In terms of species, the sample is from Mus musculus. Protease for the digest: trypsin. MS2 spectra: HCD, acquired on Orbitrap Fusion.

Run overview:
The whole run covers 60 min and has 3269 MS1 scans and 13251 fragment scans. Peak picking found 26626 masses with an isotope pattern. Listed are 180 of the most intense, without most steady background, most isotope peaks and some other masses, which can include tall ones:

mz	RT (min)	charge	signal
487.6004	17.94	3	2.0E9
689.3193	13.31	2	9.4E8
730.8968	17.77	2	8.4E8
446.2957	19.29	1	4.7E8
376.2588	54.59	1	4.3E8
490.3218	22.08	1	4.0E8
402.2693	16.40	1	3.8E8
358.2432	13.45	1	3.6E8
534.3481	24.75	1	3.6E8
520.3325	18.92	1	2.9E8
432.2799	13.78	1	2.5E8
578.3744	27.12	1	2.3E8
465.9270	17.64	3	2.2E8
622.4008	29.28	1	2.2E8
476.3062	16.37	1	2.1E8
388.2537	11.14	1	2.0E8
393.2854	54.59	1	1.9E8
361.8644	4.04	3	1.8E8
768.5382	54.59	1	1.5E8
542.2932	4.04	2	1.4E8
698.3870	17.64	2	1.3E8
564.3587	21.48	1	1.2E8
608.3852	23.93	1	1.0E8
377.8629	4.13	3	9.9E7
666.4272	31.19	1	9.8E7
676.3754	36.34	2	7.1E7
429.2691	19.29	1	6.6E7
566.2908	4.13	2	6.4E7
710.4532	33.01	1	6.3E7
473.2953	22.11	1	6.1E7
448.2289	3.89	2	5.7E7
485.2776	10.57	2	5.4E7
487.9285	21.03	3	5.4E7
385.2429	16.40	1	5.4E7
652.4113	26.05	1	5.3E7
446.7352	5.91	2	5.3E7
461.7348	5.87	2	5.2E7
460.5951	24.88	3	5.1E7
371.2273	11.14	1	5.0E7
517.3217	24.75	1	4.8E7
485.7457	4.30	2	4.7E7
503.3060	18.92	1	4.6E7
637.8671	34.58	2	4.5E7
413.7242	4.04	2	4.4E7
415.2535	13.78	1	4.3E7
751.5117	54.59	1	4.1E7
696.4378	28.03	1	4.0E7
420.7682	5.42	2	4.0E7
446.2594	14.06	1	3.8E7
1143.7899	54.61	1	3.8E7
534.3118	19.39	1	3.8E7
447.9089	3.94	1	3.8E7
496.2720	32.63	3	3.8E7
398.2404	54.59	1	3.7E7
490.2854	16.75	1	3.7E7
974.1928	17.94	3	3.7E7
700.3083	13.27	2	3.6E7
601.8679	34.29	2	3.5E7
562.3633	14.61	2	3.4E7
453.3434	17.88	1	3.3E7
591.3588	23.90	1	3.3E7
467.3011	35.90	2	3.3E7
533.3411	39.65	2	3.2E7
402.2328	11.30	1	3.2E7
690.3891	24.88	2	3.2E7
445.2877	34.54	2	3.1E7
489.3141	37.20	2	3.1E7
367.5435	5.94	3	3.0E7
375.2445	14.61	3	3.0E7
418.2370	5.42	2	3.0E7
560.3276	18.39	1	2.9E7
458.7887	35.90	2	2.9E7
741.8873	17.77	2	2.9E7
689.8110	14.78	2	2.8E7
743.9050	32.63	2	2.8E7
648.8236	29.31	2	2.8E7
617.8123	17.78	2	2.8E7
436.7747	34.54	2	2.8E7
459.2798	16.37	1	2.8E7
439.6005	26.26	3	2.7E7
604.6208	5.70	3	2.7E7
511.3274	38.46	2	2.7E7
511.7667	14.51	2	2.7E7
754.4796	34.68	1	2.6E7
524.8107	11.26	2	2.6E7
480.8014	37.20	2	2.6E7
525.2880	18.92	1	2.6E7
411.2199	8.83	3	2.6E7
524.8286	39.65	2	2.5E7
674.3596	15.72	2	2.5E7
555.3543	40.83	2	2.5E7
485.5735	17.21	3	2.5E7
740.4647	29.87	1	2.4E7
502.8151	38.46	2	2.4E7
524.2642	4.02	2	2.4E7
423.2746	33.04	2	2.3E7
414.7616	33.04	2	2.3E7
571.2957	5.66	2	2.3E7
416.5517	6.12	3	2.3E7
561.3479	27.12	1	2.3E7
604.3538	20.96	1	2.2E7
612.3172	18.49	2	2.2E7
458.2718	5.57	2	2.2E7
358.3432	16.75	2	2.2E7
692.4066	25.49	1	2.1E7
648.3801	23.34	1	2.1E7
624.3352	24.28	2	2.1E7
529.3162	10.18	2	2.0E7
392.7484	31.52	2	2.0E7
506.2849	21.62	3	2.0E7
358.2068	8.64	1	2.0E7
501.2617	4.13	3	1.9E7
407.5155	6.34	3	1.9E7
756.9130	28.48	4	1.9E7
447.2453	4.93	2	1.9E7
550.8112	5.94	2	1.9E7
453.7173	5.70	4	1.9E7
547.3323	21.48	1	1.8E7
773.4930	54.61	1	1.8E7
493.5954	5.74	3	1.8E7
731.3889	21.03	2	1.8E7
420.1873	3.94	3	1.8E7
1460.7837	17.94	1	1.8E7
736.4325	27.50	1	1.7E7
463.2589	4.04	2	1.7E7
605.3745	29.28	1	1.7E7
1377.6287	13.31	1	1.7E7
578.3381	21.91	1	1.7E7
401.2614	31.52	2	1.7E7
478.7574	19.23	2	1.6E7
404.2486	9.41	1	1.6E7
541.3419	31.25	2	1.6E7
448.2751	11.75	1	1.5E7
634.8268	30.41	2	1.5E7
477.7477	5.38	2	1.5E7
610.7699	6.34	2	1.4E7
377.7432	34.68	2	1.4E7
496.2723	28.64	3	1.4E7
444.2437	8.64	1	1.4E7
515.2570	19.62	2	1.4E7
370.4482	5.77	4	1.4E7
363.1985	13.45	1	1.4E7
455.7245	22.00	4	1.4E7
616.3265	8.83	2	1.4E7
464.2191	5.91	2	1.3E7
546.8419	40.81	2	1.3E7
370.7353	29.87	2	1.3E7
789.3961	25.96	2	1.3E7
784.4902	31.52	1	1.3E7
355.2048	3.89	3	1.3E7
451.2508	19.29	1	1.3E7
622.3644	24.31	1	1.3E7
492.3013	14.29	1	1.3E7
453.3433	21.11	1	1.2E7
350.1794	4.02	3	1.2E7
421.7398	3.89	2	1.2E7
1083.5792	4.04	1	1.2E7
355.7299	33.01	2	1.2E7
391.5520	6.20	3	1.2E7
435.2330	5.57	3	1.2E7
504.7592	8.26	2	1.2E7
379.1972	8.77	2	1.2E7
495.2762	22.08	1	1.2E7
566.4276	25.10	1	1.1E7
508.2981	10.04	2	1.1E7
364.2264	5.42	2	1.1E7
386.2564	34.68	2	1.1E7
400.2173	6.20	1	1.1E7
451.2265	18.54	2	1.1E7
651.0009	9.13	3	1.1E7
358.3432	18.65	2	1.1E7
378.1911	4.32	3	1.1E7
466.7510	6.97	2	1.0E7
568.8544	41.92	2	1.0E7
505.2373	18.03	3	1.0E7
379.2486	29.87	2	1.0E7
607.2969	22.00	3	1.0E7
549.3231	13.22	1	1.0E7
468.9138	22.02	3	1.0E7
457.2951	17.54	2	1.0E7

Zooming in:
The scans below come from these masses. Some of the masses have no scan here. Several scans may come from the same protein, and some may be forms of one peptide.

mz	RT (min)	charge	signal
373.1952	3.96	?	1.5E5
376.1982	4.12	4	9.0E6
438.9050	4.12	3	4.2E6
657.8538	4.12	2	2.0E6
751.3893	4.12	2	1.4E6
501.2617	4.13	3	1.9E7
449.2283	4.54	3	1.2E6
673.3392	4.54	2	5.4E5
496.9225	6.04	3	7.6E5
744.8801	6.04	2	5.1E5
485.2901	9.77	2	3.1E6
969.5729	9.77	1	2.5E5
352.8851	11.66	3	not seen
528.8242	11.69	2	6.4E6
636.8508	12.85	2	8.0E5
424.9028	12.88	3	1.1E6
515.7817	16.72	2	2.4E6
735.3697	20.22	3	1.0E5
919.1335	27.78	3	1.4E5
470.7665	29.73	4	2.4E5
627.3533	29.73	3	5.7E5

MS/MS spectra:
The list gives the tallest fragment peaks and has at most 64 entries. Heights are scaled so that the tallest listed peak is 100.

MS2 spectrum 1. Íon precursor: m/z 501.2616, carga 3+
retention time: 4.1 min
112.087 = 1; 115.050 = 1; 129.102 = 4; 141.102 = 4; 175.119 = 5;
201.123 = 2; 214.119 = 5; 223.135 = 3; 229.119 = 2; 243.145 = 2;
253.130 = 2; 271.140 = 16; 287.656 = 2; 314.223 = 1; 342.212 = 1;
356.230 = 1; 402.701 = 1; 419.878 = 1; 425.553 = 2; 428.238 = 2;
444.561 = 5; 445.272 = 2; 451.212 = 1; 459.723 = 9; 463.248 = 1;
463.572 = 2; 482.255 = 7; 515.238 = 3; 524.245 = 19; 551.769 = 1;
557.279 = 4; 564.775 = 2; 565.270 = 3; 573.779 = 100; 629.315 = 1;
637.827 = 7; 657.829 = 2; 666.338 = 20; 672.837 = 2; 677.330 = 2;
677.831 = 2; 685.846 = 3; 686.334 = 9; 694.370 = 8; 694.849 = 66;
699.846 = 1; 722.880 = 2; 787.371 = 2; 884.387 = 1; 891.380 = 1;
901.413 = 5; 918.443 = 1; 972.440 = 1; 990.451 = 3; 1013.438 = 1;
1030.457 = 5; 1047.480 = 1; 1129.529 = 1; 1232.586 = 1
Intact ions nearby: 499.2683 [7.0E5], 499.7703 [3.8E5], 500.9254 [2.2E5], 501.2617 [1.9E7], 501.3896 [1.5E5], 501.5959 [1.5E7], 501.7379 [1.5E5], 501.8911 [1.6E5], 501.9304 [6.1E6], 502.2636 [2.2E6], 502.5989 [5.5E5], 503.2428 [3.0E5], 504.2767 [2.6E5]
Fragment assignments: 175.119 -> y1 +R; 223.135 -> y3(2+) +NR; 287.656 -> y4(2+) +E; 402.701 -> y6(2+) +TE; 918.443 -> y7 +N; 459.723 -> y7(2+); 1047.480 -> y8 +E; 524.245 -> y8(2+); 573.779 -> y9(2+) +V; 694.849 -> y10(2+) +K(+114.04); 356.230 -> b2 +IK(+114.04); 428.238 -> y3-NH3; 557.279 -> y4-NH3; 787.371 -> y6-NH3; 901.413 -> y7-NH3; 451.212 -> y7-NH3(2+); 1030.457 -> y8-NH3; 515.238 -> y8-H2O(2+); 1129.529 -> y9-NH3; 564.775 -> y9-H2O(2+); 565.270 -> y9-NH3(2+); 685.846 -> y10-H2O(2+); 201.123 -> int. VE-CO; 229.119 -> int. VE; 342.212 -> int. K(+114.04)V; 112.087 -> immonium R-NH3
Top hit: IK(+114.04)VENTEENRR
How sure: 99%

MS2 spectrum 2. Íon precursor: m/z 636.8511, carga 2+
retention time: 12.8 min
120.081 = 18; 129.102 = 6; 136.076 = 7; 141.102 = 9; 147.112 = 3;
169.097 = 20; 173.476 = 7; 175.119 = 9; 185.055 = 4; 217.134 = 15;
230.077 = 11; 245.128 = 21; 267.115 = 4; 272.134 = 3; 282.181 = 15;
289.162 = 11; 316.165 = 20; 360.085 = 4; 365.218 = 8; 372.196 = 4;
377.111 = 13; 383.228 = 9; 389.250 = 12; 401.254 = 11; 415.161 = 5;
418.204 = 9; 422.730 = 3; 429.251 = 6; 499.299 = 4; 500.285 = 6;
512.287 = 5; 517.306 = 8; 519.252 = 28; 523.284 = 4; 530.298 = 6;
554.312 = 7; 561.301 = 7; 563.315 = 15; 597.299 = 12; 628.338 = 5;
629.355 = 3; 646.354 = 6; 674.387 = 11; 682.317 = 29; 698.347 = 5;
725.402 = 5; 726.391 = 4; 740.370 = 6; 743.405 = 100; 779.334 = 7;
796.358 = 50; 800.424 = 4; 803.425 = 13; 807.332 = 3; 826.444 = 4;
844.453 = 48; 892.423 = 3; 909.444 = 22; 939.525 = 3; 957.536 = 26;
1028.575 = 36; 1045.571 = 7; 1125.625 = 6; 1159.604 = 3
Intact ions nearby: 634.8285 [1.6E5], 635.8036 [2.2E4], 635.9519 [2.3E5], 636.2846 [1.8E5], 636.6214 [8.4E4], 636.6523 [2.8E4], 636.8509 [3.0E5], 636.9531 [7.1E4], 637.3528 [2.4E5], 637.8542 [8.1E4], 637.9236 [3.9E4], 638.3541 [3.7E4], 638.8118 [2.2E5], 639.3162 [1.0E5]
Fragment assignments: 147.112 -> y1 +K; 389.250 -> y2 +K(+114.04); 517.306 -> y3 +Q; 646.354 -> y4 +E; 743.405 -> y5 +P; 844.453 -> y6 +T; 422.730 -> y6(2+); 957.536 -> y7 +L; 1028.575 -> y8 +A; 1125.625 -> y9 +P; 563.315 -> y9(2+); 245.128 -> b2 +FP; 316.165 -> b3 +A; 429.251 -> b4 +L; 530.298 -> b5 +T; 129.102 -> y1-H2O; 499.299 -> y3-H2O; 500.285 -> y3-NH3; 725.402 -> y5-H2O; 826.444 -> y6-H2O; 939.525 -> y7-H2O; 554.312 -> y9-H2O(2+); 512.287 -> b5-H2O; 217.134 -> a2; 401.254 -> a4; 628.338 -> p-NH3(2+); 141.102 -> int. PA-CO; 169.097 -> int. PA; 282.181 -> int. PAL; 383.228 -> int. PALT; 597.299 -> int. PEQK(+114.04); 120.081 -> immonium F
Top hit: FPALTPEQK(+114.04)K
How sure: 99%

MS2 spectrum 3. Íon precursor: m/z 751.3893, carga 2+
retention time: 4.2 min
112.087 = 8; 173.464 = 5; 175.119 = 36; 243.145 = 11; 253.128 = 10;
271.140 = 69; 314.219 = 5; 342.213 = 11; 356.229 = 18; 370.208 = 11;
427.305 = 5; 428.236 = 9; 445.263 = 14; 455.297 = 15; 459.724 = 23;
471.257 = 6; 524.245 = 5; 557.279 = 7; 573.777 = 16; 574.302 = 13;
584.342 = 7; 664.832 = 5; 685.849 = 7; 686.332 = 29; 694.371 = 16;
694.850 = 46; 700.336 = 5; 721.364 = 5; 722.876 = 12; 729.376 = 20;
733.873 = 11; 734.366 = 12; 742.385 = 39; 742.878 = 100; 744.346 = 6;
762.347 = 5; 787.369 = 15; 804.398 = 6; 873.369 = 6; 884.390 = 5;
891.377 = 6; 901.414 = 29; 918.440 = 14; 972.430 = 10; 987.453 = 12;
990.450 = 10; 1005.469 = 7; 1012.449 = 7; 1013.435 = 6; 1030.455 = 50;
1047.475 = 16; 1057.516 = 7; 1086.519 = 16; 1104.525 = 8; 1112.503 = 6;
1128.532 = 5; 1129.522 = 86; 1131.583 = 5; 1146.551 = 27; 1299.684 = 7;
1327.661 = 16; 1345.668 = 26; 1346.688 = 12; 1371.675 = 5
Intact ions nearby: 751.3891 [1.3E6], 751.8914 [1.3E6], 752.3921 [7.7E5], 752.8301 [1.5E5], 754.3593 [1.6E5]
Same neutral mass as scan 1, at another charge and at about the same time. Shared peaks include that scan's b2, y1, y7, y7(2+), y8, y8(2+), y9(2+) and y10(2+).
Fragment assignments: 175.119 -> y1 +R; 445.263 -> y3 +NR; 574.302 -> y4 +E; 804.398 -> y6 +TE; 918.440 -> y7 +N; 459.724 -> y7(2+); 1047.475 -> y8 +E; 524.245 -> y8(2+); 1146.551 -> y9 +V; 573.777 -> y9(2+); 694.850 -> y10(2+) +K(+114.04); 356.229 -> b2 +IK(+114.04); 455.297 -> b3 +V; 584.342 -> b4 +E; 1057.516 -> b8; 1327.661 -> b10 +NR; 428.236 -> y3-NH3; 557.279 -> y4-NH3; 787.369 -> y6-NH3; 901.414 -> y7-NH3; 1030.455 -> y8-NH3; 1128.532 -> y9-H2O; 1129.522 -> y9-NH3; 1371.675 -> y10-NH3; 685.849 -> y10-H2O(2+); 427.305 -> a3; 742.385 -> p-H2O(2+); 742.878 -> p-NH3(2+); 314.219 -> int. K(+114.04)V-CO; 342.213 -> int. K(+114.04)V; 471.257 -> int. K(+114.04)VE; 112.087 -> immonium R-NH3
Top hit: IK(+114.04)VENTEENRR
How sure: 99%

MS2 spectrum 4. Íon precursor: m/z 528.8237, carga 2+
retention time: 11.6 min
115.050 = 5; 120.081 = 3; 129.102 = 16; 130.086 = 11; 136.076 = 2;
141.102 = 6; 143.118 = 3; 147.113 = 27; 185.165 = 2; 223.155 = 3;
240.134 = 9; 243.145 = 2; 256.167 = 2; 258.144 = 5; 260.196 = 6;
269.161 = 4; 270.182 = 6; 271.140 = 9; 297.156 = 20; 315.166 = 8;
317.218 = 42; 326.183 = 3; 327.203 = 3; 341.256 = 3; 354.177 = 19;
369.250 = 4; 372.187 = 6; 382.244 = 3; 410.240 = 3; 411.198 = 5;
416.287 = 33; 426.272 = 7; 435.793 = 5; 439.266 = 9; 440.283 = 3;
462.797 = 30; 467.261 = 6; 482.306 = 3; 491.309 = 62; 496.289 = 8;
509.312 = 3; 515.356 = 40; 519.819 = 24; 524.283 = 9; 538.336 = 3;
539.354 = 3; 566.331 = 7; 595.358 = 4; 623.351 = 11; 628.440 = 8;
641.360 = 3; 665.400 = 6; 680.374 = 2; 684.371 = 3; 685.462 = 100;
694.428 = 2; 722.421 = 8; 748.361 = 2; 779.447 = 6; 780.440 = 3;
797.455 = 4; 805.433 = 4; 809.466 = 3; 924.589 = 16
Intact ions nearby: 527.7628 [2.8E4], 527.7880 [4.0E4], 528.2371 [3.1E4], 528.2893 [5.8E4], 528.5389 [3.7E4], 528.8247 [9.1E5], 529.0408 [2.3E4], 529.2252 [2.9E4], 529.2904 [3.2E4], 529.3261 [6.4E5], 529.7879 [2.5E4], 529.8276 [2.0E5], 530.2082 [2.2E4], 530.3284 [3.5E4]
Fragment assignments: 147.113 -> y1 +K; 260.196 -> y2 +I; 317.218 -> y3 +G; 416.287 -> y4 +V; 515.356 -> y5 +V; 628.440 -> y6 +I; 685.462 -> y7 +G; 372.187 -> b2 +EK(+114.04); 641.360 -> b5 +GIV; 797.455 -> b7 +VG; 129.102 -> y1-H2O; 130.086 -> y1-NH3; 354.177 -> b2-H2O; 411.198 -> b3-H2O; 524.283 -> b4-H2O; 623.351 -> b5-H2O; 722.421 -> b6-H2O; 779.447 -> b7-H2O; 519.819 -> p-H2O(2+); 256.167 -> int. VVG; 270.182 -> int. GIV; 369.250 -> int. GIVV
Top hit: EK(+114.04)GIVVGIK
How sure: 99%

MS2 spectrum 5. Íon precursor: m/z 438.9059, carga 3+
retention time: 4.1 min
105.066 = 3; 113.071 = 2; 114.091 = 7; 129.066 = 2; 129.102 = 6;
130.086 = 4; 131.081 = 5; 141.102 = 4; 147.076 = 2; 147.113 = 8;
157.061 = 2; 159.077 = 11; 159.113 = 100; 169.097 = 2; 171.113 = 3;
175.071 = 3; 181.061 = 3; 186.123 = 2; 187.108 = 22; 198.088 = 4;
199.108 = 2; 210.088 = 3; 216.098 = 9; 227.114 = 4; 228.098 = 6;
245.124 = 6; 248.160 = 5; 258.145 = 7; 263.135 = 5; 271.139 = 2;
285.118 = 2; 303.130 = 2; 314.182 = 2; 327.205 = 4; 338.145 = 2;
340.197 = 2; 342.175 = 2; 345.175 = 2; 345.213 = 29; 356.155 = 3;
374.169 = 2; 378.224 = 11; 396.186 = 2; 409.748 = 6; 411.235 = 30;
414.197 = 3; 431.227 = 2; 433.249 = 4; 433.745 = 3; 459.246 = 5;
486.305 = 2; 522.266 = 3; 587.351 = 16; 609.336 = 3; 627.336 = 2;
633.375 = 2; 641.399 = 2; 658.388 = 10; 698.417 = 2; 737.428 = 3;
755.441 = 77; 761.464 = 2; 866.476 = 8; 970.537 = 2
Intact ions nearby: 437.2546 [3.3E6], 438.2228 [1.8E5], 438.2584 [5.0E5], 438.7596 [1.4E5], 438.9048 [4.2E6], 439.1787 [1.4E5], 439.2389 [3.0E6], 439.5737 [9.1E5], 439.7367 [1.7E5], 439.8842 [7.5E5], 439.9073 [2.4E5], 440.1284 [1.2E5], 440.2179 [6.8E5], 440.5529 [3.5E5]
Fragment assignments: 147.113 -> y1 +K; 248.160 -> y2 +T; 345.213 -> y3 +P; 587.351 -> y4 +K(+114.04); 658.388 -> y5 +A; 755.441 -> y6 +P; 378.224 -> y6(2+); 970.537 -> y8 +SQ; 187.108 -> b2 +SV; 258.145 -> b3 +A; 345.175 -> b4 +S; 129.102 -> y1-H2O; 130.086 -> y1-NH3; 327.205 -> y3-H2O; 737.428 -> y6-H2O; 866.476 -> y7-NH3; 433.249 -> y7-H2O(2+); 169.097 -> b2-H2O; 414.197 -> b5-H2O; 159.113 -> a2; 131.081 -> int. AS-CO; 147.076 -> int. SS-CO; 157.061 -> int. SS-H2O; 159.077 -> int. AS; 171.113 -> int. VA; 175.071 -> int. SS; 198.088 -> int. SQ-H2O; 199.108 -> int. PT; 216.098 -> int. SQ; 285.118 -> int. SSQ-H2O; 303.130 -> int. SSQ; 314.182 -> int. AK(+114.04); 340.197 -> int. K(+114.04)P; 374.169 -> int. ASSQ; 411.235 -> int. PAK(+114.04); 609.336 -> int. PAK(+114.04)PT
Top hit: SVASSQPAK(+114.04)PTK
How sure: 99%

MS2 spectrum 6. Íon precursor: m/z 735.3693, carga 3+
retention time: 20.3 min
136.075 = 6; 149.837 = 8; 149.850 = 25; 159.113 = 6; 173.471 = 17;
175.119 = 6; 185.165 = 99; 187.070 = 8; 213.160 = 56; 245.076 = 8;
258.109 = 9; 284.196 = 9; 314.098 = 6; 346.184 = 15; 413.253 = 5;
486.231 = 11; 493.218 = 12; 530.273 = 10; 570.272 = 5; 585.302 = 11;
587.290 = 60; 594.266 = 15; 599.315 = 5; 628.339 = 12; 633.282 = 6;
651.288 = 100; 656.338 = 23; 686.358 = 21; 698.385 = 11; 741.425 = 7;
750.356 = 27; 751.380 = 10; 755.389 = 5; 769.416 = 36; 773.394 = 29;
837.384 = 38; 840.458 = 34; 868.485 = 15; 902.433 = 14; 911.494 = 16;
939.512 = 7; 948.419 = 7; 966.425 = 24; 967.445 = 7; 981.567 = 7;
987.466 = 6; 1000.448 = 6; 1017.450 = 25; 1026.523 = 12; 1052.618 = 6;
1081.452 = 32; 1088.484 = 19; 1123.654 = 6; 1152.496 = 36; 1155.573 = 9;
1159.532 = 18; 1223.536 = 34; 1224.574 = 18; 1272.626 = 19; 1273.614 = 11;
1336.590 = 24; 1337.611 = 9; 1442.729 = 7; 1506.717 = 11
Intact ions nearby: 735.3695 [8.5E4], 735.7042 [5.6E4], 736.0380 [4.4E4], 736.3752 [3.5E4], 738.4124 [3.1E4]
Fragment assignments: 175.119 -> y1 +R; 346.184 -> y3 +GN; 493.218 -> y4 +M(+15.99); 594.266 -> y5 +T; 651.288 -> y6 +G; 750.356 -> y7 +V; 837.384 -> y8 +S; 966.425 -> y9 +E; 1081.452 -> y10 +D; 1152.496 -> y11 +A; 1223.536 -> y12 +A; 1506.717 -> y15 +GIL; 213.160 -> b2 +IV; 284.196 -> b3 +A; 698.385 -> b6 +N(+0.98)GK(+114.04); 868.485 -> b8 +GI; 981.567 -> b9 +L; 1052.618 -> b10 +A; 1123.654 -> b11 +A; 587.290 -> y6-CH4SO; 633.282 -> y6-H2O; 686.358 -> y7-CH4SO; 773.394 -> y8-CH4SO; 902.433 -> y9-CH4SO; 948.419 -> y9-H2O; 1159.532 -> y12-CH4SO; 1442.729 -> y15-CH4SO; 987.466 -> y19-H2O(2+); 185.165 -> a2; 187.070 -> int. AN(+0.98); 245.076 -> int. DE; 258.109 -> int. AAD; 413.253 -> int. K(+114.04)GI; 486.231 -> int. AN(+0.98)GK(+114.04)
Top hit: IVAN(+0.98)GK(+114.04)GILAADESVGTM(+15.99)GNR
How sure: 90%

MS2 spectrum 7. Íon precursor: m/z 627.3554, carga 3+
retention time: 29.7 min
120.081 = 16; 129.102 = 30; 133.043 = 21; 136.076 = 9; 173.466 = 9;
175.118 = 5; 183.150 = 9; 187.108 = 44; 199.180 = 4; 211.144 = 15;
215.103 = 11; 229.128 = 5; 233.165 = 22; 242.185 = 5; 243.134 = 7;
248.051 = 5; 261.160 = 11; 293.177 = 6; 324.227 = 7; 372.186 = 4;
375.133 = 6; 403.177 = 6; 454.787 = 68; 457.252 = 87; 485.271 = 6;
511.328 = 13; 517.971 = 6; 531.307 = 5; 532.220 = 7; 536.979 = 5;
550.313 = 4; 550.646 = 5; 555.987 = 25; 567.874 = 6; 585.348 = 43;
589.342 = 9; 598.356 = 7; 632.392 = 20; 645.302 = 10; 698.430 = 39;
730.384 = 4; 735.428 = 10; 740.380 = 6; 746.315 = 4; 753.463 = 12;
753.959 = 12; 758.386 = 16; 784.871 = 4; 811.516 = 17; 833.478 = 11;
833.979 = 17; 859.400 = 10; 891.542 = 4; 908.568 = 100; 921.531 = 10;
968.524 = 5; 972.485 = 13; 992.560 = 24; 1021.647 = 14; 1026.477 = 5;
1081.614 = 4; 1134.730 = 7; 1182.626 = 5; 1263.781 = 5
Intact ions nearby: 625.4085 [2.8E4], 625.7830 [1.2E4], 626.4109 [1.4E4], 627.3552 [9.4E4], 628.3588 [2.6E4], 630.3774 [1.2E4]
Fragment assignments: 175.118 -> y1 +R; 457.252 -> y4 +PQG; 229.128 -> y4(2+); 585.348 -> y5 +K; 293.177 -> y5(2+); 698.430 -> y6 +I; 811.516 -> y7 +L; 908.568 -> y8 +P; 454.787 -> y8(2+); 1021.647 -> y9 +L; 511.328 -> y9(2+); 1134.730 -> y10 +L; 567.874 -> y10(2+); 1263.781 -> y11 +E; 632.392 -> y11(2+); 753.463 -> y12(2+) +K(+114.04); 833.478 -> y13(2+) +C(+57.02); 555.987 -> y13(3+); 215.103 -> b2 +DV; 375.133 -> b3 +C(+57.02); 746.315 -> b5 +K(+114.04)E; 859.400 -> b6 +L; 972.485 -> b7 +L; 1182.626 -> b9 +PL; 891.542 -> y8-NH3; 187.108 -> a2; 183.150 -> int. LP-CO; 211.144 -> int. LP; 242.185 -> int. IK; 243.134 -> int. EL; 324.227 -> int. LLP; 372.186 -> int. K(+114.04)E; 403.177 -> int. C(+57.02)K(+114.04); 485.271 -> int. K(+114.04)EL; 532.220 -> int. C(+57.02)K(+114.04)E; 598.356 -> int. K(+114.04)ELL; 645.302 -> int. C(+57.02)K(+114.04)EL; 133.043 -> immonium C(cam); 753.959 -> y12(2+) M+1; 833.979 -> y13(2+) M+1
Top hit: DVC(+57.02)K(+114.04)ELLPLIKPQGR
How sure: 99%

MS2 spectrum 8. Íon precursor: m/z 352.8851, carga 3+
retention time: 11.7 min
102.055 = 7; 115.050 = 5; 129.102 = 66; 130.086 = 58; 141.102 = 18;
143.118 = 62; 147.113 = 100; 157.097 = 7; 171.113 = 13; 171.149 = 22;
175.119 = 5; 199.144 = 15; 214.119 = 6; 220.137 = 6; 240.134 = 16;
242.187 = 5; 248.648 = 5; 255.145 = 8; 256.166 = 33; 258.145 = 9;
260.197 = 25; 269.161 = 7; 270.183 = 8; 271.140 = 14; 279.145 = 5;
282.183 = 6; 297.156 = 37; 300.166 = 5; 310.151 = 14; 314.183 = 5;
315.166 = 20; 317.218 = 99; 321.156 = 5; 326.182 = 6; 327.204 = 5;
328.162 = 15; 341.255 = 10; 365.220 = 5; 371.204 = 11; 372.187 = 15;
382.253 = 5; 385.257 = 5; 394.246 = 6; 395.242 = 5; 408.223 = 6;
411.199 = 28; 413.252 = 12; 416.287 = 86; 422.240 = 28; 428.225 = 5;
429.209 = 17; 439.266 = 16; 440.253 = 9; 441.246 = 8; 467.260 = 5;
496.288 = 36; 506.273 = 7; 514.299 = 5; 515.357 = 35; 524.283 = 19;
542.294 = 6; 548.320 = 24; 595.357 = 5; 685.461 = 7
Same neutral mass as scan 4, at another charge and at about the same time. Shared peaks include scan 4's b2, y1, y2, y3, y4, y5 and y7.
Fragment assignments: 147.113 -> y1 +K; 260.197 -> y2 +I; 317.218 -> y3 +G; 416.287 -> y4 +V; 515.357 -> y5 +V; 685.461 -> y7 +GI; 372.187 -> b2 +EK(+114.04); 429.209 -> b3 +G; 542.294 -> b4 +I; 129.102 -> y1-H2O; 130.086 -> y1-NH3; 242.187 -> y2-H2O; 411.199 -> b3-H2O; 524.283 -> b4-H2O; 102.055 -> a1; 514.299 -> a4; 143.118 -> int. GI-CO; 157.097 -> int. VG; 171.113 -> int. GI; 171.149 -> int. VV-CO; 199.144 -> int. VV; 256.166 -> int. VVG; 270.183 -> int. GIV; 300.166 -> int. K(+114.04)G; 413.252 -> int. K(+114.04)GI
Top hit: EK(+114.04)GIVVGIK
How sure: 99%

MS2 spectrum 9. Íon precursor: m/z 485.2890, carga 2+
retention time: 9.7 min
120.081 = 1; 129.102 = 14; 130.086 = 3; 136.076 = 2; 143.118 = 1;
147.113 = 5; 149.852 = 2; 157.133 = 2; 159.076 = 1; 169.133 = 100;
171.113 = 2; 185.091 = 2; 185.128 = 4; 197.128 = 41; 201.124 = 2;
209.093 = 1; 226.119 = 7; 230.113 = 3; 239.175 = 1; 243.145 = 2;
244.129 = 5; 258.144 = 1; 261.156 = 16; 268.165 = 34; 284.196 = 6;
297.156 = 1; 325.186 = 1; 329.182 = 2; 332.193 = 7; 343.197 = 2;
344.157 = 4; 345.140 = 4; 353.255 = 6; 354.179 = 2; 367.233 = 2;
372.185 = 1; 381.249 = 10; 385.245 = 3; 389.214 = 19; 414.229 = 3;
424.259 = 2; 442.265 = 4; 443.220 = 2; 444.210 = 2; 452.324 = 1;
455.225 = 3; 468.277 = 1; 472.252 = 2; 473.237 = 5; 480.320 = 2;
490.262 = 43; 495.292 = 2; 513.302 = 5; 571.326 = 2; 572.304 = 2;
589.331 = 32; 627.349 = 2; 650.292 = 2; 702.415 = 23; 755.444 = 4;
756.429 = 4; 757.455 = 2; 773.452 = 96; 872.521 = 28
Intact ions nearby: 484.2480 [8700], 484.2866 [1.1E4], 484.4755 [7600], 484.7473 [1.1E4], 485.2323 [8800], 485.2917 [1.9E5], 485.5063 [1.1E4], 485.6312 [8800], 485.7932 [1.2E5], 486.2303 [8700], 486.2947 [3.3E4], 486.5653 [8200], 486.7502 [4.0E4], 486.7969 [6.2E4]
Fragment assignments: 147.113 -> y1 +K; 261.156 -> y2 +N; 332.193 -> y3 +A; 389.214 -> y4 +G; 490.262 -> y5 +T; 589.331 -> y6 +V; 702.415 -> y7 +L; 773.452 -> y8 +A; 872.521 -> y9 +V; 197.128 -> b2 +PV; 268.165 -> b3 +A; 381.249 -> b4 +L; 480.320 -> b5 +V; 129.102 -> y1-H2O; 130.086 -> y1-NH3; 243.145 -> y2-H2O; 244.129 -> y2-NH3; 372.185 -> y4-NH3; 472.252 -> y5-H2O; 473.237 -> y5-NH3; 571.326 -> y6-H2O; 572.304 -> y6-NH3; 343.197 -> y7-NH3(2+); 755.444 -> y8-H2O; 756.429 -> y8-NH3; 169.133 -> a2; 353.255 -> a4; 452.324 -> a5; 143.118 -> int. VA-CO; 157.133 -> int. AL-CO; 159.076 -> int. TG; 171.113 -> int. VA; 185.128 -> int. AL; 201.124 -> int. VT; 230.113 -> int. TGA; 258.144 -> int. VTG; 284.196 -> int. VAL; 329.182 -> int. VTGA; 344.157 -> int. TGAN; 385.245 -> int. ALVT
Top hit: PVALVTGANK
How sure: 99%

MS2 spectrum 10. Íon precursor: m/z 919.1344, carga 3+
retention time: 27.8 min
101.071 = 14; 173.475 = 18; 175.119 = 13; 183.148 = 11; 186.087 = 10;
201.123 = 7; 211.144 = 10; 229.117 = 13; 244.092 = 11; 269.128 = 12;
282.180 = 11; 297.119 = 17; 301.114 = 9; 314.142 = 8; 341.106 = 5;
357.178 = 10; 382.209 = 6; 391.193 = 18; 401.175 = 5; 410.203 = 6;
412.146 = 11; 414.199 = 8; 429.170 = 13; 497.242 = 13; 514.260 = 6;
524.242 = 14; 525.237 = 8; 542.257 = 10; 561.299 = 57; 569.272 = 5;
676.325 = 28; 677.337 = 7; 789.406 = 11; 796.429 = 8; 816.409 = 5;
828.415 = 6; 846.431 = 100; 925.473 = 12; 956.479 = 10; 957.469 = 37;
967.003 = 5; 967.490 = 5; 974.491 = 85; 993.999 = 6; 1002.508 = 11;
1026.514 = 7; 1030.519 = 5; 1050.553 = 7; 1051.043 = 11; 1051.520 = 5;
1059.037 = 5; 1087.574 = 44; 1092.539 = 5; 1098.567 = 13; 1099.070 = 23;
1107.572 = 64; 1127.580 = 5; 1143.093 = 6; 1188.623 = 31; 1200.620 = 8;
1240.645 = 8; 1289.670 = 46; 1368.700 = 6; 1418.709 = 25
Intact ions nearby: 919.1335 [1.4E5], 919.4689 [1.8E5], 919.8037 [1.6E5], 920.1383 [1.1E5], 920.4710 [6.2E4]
Fragment assignments: 175.119 -> y1 +R; 391.193 -> y3 +SE; 561.299 -> y5 +GL; 676.325 -> y6 +D; 789.406 -> y7 +L; 846.431 -> y8 +G; 974.491 -> y9 +Q; 1087.574 -> y10 +I; 1188.623 -> y11 +T; 1289.670 -> y12 +T; 1418.709 -> y13 +E; 1002.508 -> y18(2+); 1059.037 -> y19(2+) +L; 1107.572 -> y20(2+) +P; 1143.093 -> y21(2+) +A; 229.117 -> b2 +LD; 357.178 -> b3 +Q; 414.199 -> b4 +G; 542.257 -> b6 +GA; 828.415 -> y8-H2O; 956.479 -> y9-H2O; 957.469 -> y9-NH3; 993.999 -> y18-NH3(2+); 1098.567 -> y20-H2O(2+); 1099.070 -> y20-NH3(2+); 524.242 -> b6-H2O; 525.237 -> b6-NH3; 201.123 -> a2; 514.260 -> a6; 183.148 -> int. PL-CO; 186.087 -> int. QG; 211.144 -> int. PL; 244.092 -> int. DQ; 282.180 -> int. APL; 301.114 -> int. DQG; 101.071 -> immonium Q
Top hit: LDQGGAPLAGTNK(+114.04)ETTIQGLDGLSER
How sure: 99%

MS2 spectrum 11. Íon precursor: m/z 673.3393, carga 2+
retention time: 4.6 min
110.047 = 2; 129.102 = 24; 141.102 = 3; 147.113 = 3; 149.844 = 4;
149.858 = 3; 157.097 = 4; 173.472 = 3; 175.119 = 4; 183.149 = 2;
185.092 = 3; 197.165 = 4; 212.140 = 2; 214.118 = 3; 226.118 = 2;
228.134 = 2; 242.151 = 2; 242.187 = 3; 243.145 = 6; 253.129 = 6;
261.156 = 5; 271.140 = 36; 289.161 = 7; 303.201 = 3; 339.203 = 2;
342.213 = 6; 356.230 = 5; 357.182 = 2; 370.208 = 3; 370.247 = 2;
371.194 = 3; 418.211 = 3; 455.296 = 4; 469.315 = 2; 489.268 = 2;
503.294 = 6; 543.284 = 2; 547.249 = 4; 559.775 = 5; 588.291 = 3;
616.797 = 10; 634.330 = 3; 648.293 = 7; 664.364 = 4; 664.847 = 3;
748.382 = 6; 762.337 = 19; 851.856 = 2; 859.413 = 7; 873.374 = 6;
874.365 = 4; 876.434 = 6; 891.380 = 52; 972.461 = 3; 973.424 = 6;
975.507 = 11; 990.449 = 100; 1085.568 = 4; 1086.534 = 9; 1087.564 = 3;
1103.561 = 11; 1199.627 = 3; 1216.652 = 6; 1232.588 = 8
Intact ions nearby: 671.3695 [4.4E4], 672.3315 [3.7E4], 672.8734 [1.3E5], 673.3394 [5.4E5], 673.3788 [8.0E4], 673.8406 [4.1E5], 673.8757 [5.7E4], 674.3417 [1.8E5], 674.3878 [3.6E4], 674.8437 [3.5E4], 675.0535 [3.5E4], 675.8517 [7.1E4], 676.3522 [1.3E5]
Against scan 1, the neutral mass is about 156.10 Da lighter. Shared peaks include scan 1's b2 and y1. Moved by the same mass, divided by the ion's charge: scan 1's y7 to 762.337 (y6 here), y8 to 891.380 (y7 here), y10(2+) to 616.797 (y9(2+) here).
Fragment assignments: 175.119 -> y1 +R; 289.161 -> y2 +N; 547.249 -> y4 +EE; 648.293 -> y5 +T; 762.337 -> y6 +N; 891.380 -> y7 +E; 990.449 -> y8 +V; 1232.588 -> y9 +K(+114.04); 616.797 -> y9(2+); 356.230 -> b2 +IK(+114.04); 455.296 -> b3 +V; 873.374 -> y7-H2O; 973.424 -> y8-NH3; 339.203 -> b2-NH3; 342.213 -> int. K(+114.04)V
Top hit: IK(+114.04)VENTEENR
How sure: 99%

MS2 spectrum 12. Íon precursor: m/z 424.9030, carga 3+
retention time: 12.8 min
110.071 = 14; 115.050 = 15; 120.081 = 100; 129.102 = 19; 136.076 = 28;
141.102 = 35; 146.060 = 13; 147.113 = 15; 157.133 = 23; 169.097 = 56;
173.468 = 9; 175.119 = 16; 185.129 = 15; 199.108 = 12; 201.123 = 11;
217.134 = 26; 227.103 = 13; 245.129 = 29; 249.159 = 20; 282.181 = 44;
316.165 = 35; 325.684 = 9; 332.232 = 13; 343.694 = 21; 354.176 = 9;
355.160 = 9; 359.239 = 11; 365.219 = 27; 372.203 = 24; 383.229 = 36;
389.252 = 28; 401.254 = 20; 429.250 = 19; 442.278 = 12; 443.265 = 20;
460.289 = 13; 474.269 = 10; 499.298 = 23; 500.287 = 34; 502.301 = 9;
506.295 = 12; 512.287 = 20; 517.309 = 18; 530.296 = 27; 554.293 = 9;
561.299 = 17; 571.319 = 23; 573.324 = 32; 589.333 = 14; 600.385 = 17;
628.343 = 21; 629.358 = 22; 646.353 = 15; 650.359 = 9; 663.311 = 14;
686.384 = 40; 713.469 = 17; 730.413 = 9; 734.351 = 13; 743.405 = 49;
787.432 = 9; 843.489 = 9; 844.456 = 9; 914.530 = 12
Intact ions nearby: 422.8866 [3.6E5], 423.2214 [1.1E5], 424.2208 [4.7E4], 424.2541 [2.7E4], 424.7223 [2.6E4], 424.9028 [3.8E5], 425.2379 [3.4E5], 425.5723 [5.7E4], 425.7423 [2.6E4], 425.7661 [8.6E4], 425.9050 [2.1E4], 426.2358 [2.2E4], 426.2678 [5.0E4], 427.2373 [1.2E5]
Same neutral mass as scan 2, at another charge and at about the same time. The peaks in common include that scan's b4, b5, y1, y2, y3, y4, y5 and y6.
Fragment assignments: 147.113 -> y1 +K; 389.252 -> y2 +K(+114.04); 517.309 -> y3 +Q; 646.353 -> y4 +E; 743.405 -> y5 +P; 372.203 -> y5(2+); 844.456 -> y6 +T; 245.129 -> b2 +FP; 316.165 -> b3 +A; 429.250 -> b4 +L; 530.296 -> b5 +T; 129.102 -> y1-H2O; 499.298 -> y3-H2O; 500.287 -> y3-NH3; 628.343 -> y4-H2O; 512.287 -> b5-H2O; 217.134 -> a2; 401.254 -> a4; 502.301 -> a5; 282.181 -> int. PAL; 355.160 -> int. PEQ; 383.229 -> int. PALT; 120.081 -> immonium F
Top hit: FPALTPEQK(+114.04)K
How sure: 99%

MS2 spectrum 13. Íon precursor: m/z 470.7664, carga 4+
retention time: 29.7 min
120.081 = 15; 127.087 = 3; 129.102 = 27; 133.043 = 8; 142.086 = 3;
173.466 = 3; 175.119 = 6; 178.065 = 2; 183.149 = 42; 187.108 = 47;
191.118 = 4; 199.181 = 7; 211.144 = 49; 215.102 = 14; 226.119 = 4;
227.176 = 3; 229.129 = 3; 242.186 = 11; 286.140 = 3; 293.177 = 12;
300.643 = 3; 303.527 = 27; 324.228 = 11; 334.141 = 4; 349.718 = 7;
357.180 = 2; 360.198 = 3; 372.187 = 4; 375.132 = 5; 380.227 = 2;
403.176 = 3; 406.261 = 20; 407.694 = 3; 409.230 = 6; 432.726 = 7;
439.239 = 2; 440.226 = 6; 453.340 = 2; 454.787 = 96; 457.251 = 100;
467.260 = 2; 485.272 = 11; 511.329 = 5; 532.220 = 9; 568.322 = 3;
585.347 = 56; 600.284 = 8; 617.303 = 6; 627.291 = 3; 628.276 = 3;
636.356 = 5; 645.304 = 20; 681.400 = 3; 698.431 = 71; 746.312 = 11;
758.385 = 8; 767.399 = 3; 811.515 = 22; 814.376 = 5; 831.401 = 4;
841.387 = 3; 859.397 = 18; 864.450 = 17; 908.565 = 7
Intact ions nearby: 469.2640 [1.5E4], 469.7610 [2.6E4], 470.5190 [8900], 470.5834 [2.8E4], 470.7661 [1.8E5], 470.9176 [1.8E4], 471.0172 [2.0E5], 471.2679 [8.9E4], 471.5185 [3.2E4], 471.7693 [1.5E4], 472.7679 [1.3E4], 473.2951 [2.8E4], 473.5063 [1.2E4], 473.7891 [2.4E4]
The same neutral mass as scan 7, at another charge and at about the same time. The peaks in common include that scan's y4(2+), y5, y5(2+), y6, y7, y8, y8(2+) and y9(2+).
Fragment assignments: 175.119 -> y1 +R; 360.198 -> y3 +QG; 457.251 -> y4 +P; 229.129 -> y4(2+); 585.347 -> y5 +K; 293.177 -> y5(2+); 698.431 -> y6 +I; 349.718 -> y6(2+); 811.515 -> y7 +L; 406.261 -> y7(2+); 908.565 -> y8 +P; 454.787 -> y8(2+); 303.527 -> y8(3+); 511.329 -> y9(2+) +L; 215.102 -> b2 +DV; 375.132 -> b3 +C(+57.02); 746.312 -> b5 +K(+114.04)E; 859.397 -> b6 +L; 439.239 -> y4-H2O; 440.226 -> y4-NH3; 568.322 -> y5-NH3; 681.400 -> y6-NH3; 841.387 -> b6-H2O; 187.108 -> a2; 831.401 -> a6; 183.149 -> int. LP-CO; 199.181 -> int. LL-CO; 211.144 -> int. LP; 226.119 -> int. PQ; 227.176 -> int. LL; 242.186 -> int. IK; 324.228 -> int. LLP; 372.187 -> int. K(+114.04)E; 403.176 -> int. C(+57.02)K(+114.04); 467.260 -> int. K(+114.04)EL-H2O; 485.272 -> int. K(+114.04)EL; 532.220 -> int. C(+57.02)K(+114.04)E; 645.304 -> int. C(+57.02)K(+114.04)EL; 133.043 -> immonium C(cam)
Top hit: DVC(+57.02)K(+114.04)ELLPLIKPQGR
How sure: 99%

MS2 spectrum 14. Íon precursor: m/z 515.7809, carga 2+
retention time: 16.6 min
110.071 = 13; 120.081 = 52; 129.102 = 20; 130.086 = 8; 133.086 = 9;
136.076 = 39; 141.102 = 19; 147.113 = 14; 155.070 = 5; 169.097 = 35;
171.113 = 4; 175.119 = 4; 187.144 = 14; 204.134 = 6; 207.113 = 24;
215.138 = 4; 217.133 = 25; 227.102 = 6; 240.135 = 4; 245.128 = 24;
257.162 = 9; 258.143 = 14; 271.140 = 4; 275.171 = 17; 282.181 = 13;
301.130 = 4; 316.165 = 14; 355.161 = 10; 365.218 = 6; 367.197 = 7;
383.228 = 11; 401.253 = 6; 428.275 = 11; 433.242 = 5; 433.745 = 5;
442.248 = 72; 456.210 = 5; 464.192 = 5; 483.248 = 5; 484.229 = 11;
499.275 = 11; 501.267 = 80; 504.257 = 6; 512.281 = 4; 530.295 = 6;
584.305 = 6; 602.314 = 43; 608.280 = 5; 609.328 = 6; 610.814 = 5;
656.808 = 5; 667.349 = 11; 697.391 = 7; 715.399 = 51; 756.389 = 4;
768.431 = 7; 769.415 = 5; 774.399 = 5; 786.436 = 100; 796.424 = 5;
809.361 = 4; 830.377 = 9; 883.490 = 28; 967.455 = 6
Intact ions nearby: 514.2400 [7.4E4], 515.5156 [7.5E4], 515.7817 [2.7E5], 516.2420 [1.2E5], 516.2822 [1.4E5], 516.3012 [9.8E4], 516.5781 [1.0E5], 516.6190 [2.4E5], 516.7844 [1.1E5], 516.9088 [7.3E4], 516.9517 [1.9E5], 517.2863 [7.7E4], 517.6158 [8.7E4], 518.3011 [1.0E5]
Against scan 12, this peptide measures about 242.14 Da lighter. The peaks in common include that scan's b2, b3, b5 and y1. Shifted by that mass: scan 12's y3 to 275.171 (y2 here), y5 to 501.267 (y4 here), y6 to 602.314 (y5 here).
Fragment assignments: 147.113 -> y1 +K; 275.171 -> y2 +Q; 501.267 -> y4 +PE; 602.314 -> y5 +T; 715.399 -> y6 +L; 786.436 -> y7 +A; 883.490 -> y8 +P; 442.248 -> y8(2+); 245.128 -> b2 +FP; 316.165 -> b3 +A; 530.295 -> b5 +LT; 756.389 -> b7 +PE; 129.102 -> y1-H2O; 130.086 -> y1-NH3; 257.162 -> y2-H2O; 258.143 -> y2-NH3; 584.305 -> y5-H2O; 697.391 -> y6-H2O; 768.431 -> y7-H2O; 769.415 -> y7-NH3; 433.242 -> y8-H2O(2+); 512.281 -> b5-H2O; 217.133 -> a2; 141.102 -> int. PA-CO; 169.097 -> int. PA; 187.144 -> int. LT-CO; 215.138 -> int. LT; 227.102 -> int. PE; 282.181 -> int. PAL; 355.161 -> int. PEQ; 383.228 -> int. PALT; 456.210 -> int. TPEQ; 609.328 -> int. PALTPE; 120.081 -> immonium F; 433.745 -> y8-H2O(2+) M+1
Top hit: FPALTPEQK
How sure: 99%

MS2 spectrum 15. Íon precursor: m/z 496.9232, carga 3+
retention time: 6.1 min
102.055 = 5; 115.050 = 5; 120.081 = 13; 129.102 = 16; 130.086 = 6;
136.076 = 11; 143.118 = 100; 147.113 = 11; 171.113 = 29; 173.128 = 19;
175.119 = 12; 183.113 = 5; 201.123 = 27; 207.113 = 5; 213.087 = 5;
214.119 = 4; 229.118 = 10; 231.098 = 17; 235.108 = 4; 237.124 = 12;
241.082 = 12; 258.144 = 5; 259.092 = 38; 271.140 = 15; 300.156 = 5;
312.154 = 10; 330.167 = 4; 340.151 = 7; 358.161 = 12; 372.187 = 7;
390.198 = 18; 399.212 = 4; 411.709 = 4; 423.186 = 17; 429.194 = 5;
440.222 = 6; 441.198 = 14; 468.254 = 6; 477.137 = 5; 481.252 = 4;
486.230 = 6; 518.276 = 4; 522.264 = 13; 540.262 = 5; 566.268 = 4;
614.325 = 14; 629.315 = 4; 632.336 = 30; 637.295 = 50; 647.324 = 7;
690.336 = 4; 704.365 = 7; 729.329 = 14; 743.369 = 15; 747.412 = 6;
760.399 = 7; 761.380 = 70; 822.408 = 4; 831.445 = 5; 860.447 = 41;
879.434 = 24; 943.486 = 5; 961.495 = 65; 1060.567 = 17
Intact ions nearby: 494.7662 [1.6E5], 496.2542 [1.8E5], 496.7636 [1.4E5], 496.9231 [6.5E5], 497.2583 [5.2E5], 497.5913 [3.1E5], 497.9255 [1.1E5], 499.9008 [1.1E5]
Fragment assignments: 147.113 -> y1 +K; 390.198 -> y3 +NE; 632.336 -> y4 +K(+114.04); 761.380 -> y5 +E; 860.447 -> y6 +V; 961.495 -> y7 +T; 481.252 -> y7(2+); 1060.567 -> y8 +V; 440.222 -> y10(3+) +EE; 171.113 -> b2 +AV; 300.156 -> b3 +E; 429.194 -> b4 +E; 629.315 -> b6 +VT; 129.102 -> y1-H2O; 130.086 -> y1-NH3; 258.144 -> y2-H2O; 372.187 -> y3-H2O; 614.325 -> y4-H2O; 743.369 -> y5-H2O; 943.486 -> y7-H2O; 143.118 -> a2; 173.128 -> int. VT-CO; 183.113 -> int. VT-H2O; 201.123 -> int. VT; 229.118 -> int. VE; 231.098 -> int. EE-CO; 241.082 -> int. EE-H2O; 259.092 -> int. EE; 312.154 -> int. EVT-H2O; 330.167 -> int. EVT; 340.151 -> int. VEE-H2O; 358.161 -> int. VEE; 486.230 -> int. EK(+114.04)N; 102.055 -> immonium E
Top hit: AVEEVTVEK(+114.04)NEK
How sure: 99%

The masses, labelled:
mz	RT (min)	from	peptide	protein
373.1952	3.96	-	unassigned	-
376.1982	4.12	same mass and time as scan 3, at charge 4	IK(+114.04)VENTEENRR	Aldob
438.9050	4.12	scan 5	SVASSQPAK(+114.04)PTK	Tjp1
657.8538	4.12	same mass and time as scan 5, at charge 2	SVASSQPAK(+114.04)PTK	Tjp1
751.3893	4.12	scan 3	IK(+114.04)VENTEENRR	Aldob
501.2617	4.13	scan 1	IK(+114.04)VENTEENRR	Aldob
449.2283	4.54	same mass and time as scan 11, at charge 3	IK(+114.04)VENTEENR	Aldob
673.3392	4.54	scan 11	IK(+114.04)VENTEENR	Aldob
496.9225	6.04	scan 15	AVEEVTVEK(+114.04)NEK	Tjp1
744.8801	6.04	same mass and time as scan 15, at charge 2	AVEEVTVEK(+114.04)NEK	Tjp1
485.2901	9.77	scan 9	PVALVTGANK	Cbr1
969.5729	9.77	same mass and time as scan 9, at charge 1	PVALVTGANK	Cbr1
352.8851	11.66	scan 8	EK(+114.04)GIVVGIK	Aldob
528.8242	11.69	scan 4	EK(+114.04)GIVVGIK	Aldob
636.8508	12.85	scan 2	FPALTPEQK(+114.04)K	Aldob
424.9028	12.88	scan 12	FPALTPEQK(+114.04)K	Aldob
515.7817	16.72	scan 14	FPALTPEQK	Aldob
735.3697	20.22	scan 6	IVAN(+0.98)GK(+114.04)GILAADESVGTM(+15.99)GNR	Aldob
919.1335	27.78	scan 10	LDQGGAPLAGTNK(+114.04)ETTIQGLDGLSER	Aldob
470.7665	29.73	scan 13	DVC(+57.02)K(+114.04)ELLPLIKPQGR	Cbr1
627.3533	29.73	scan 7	DVC(+57.02)K(+114.04)ELLPLIKPQGR	Cbr1

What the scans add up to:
- Scans 1, 2, 3, 4, 6, 8, 10, 11, 12 and 14: 7 peptides of Fructose-bisphosphate aldolase B (Aldob, Q91Y97). These scans cover residues 5-14, 23-43, 47-57 and 100-134 of its 364 residues.
- Scans 5 and 15: 2 peptides of Tight junction protein 1 (Tjp1, P39447). These scans cover residues 175-186 and 366-377 of its 1745 residues.
- Scans 7, 9 and 13: 2 peptides of Carbonyl reductase [NADPH] 1 (Cbr1, P48758). These scans cover residues 6-15 and 120-134 of its 277 residues.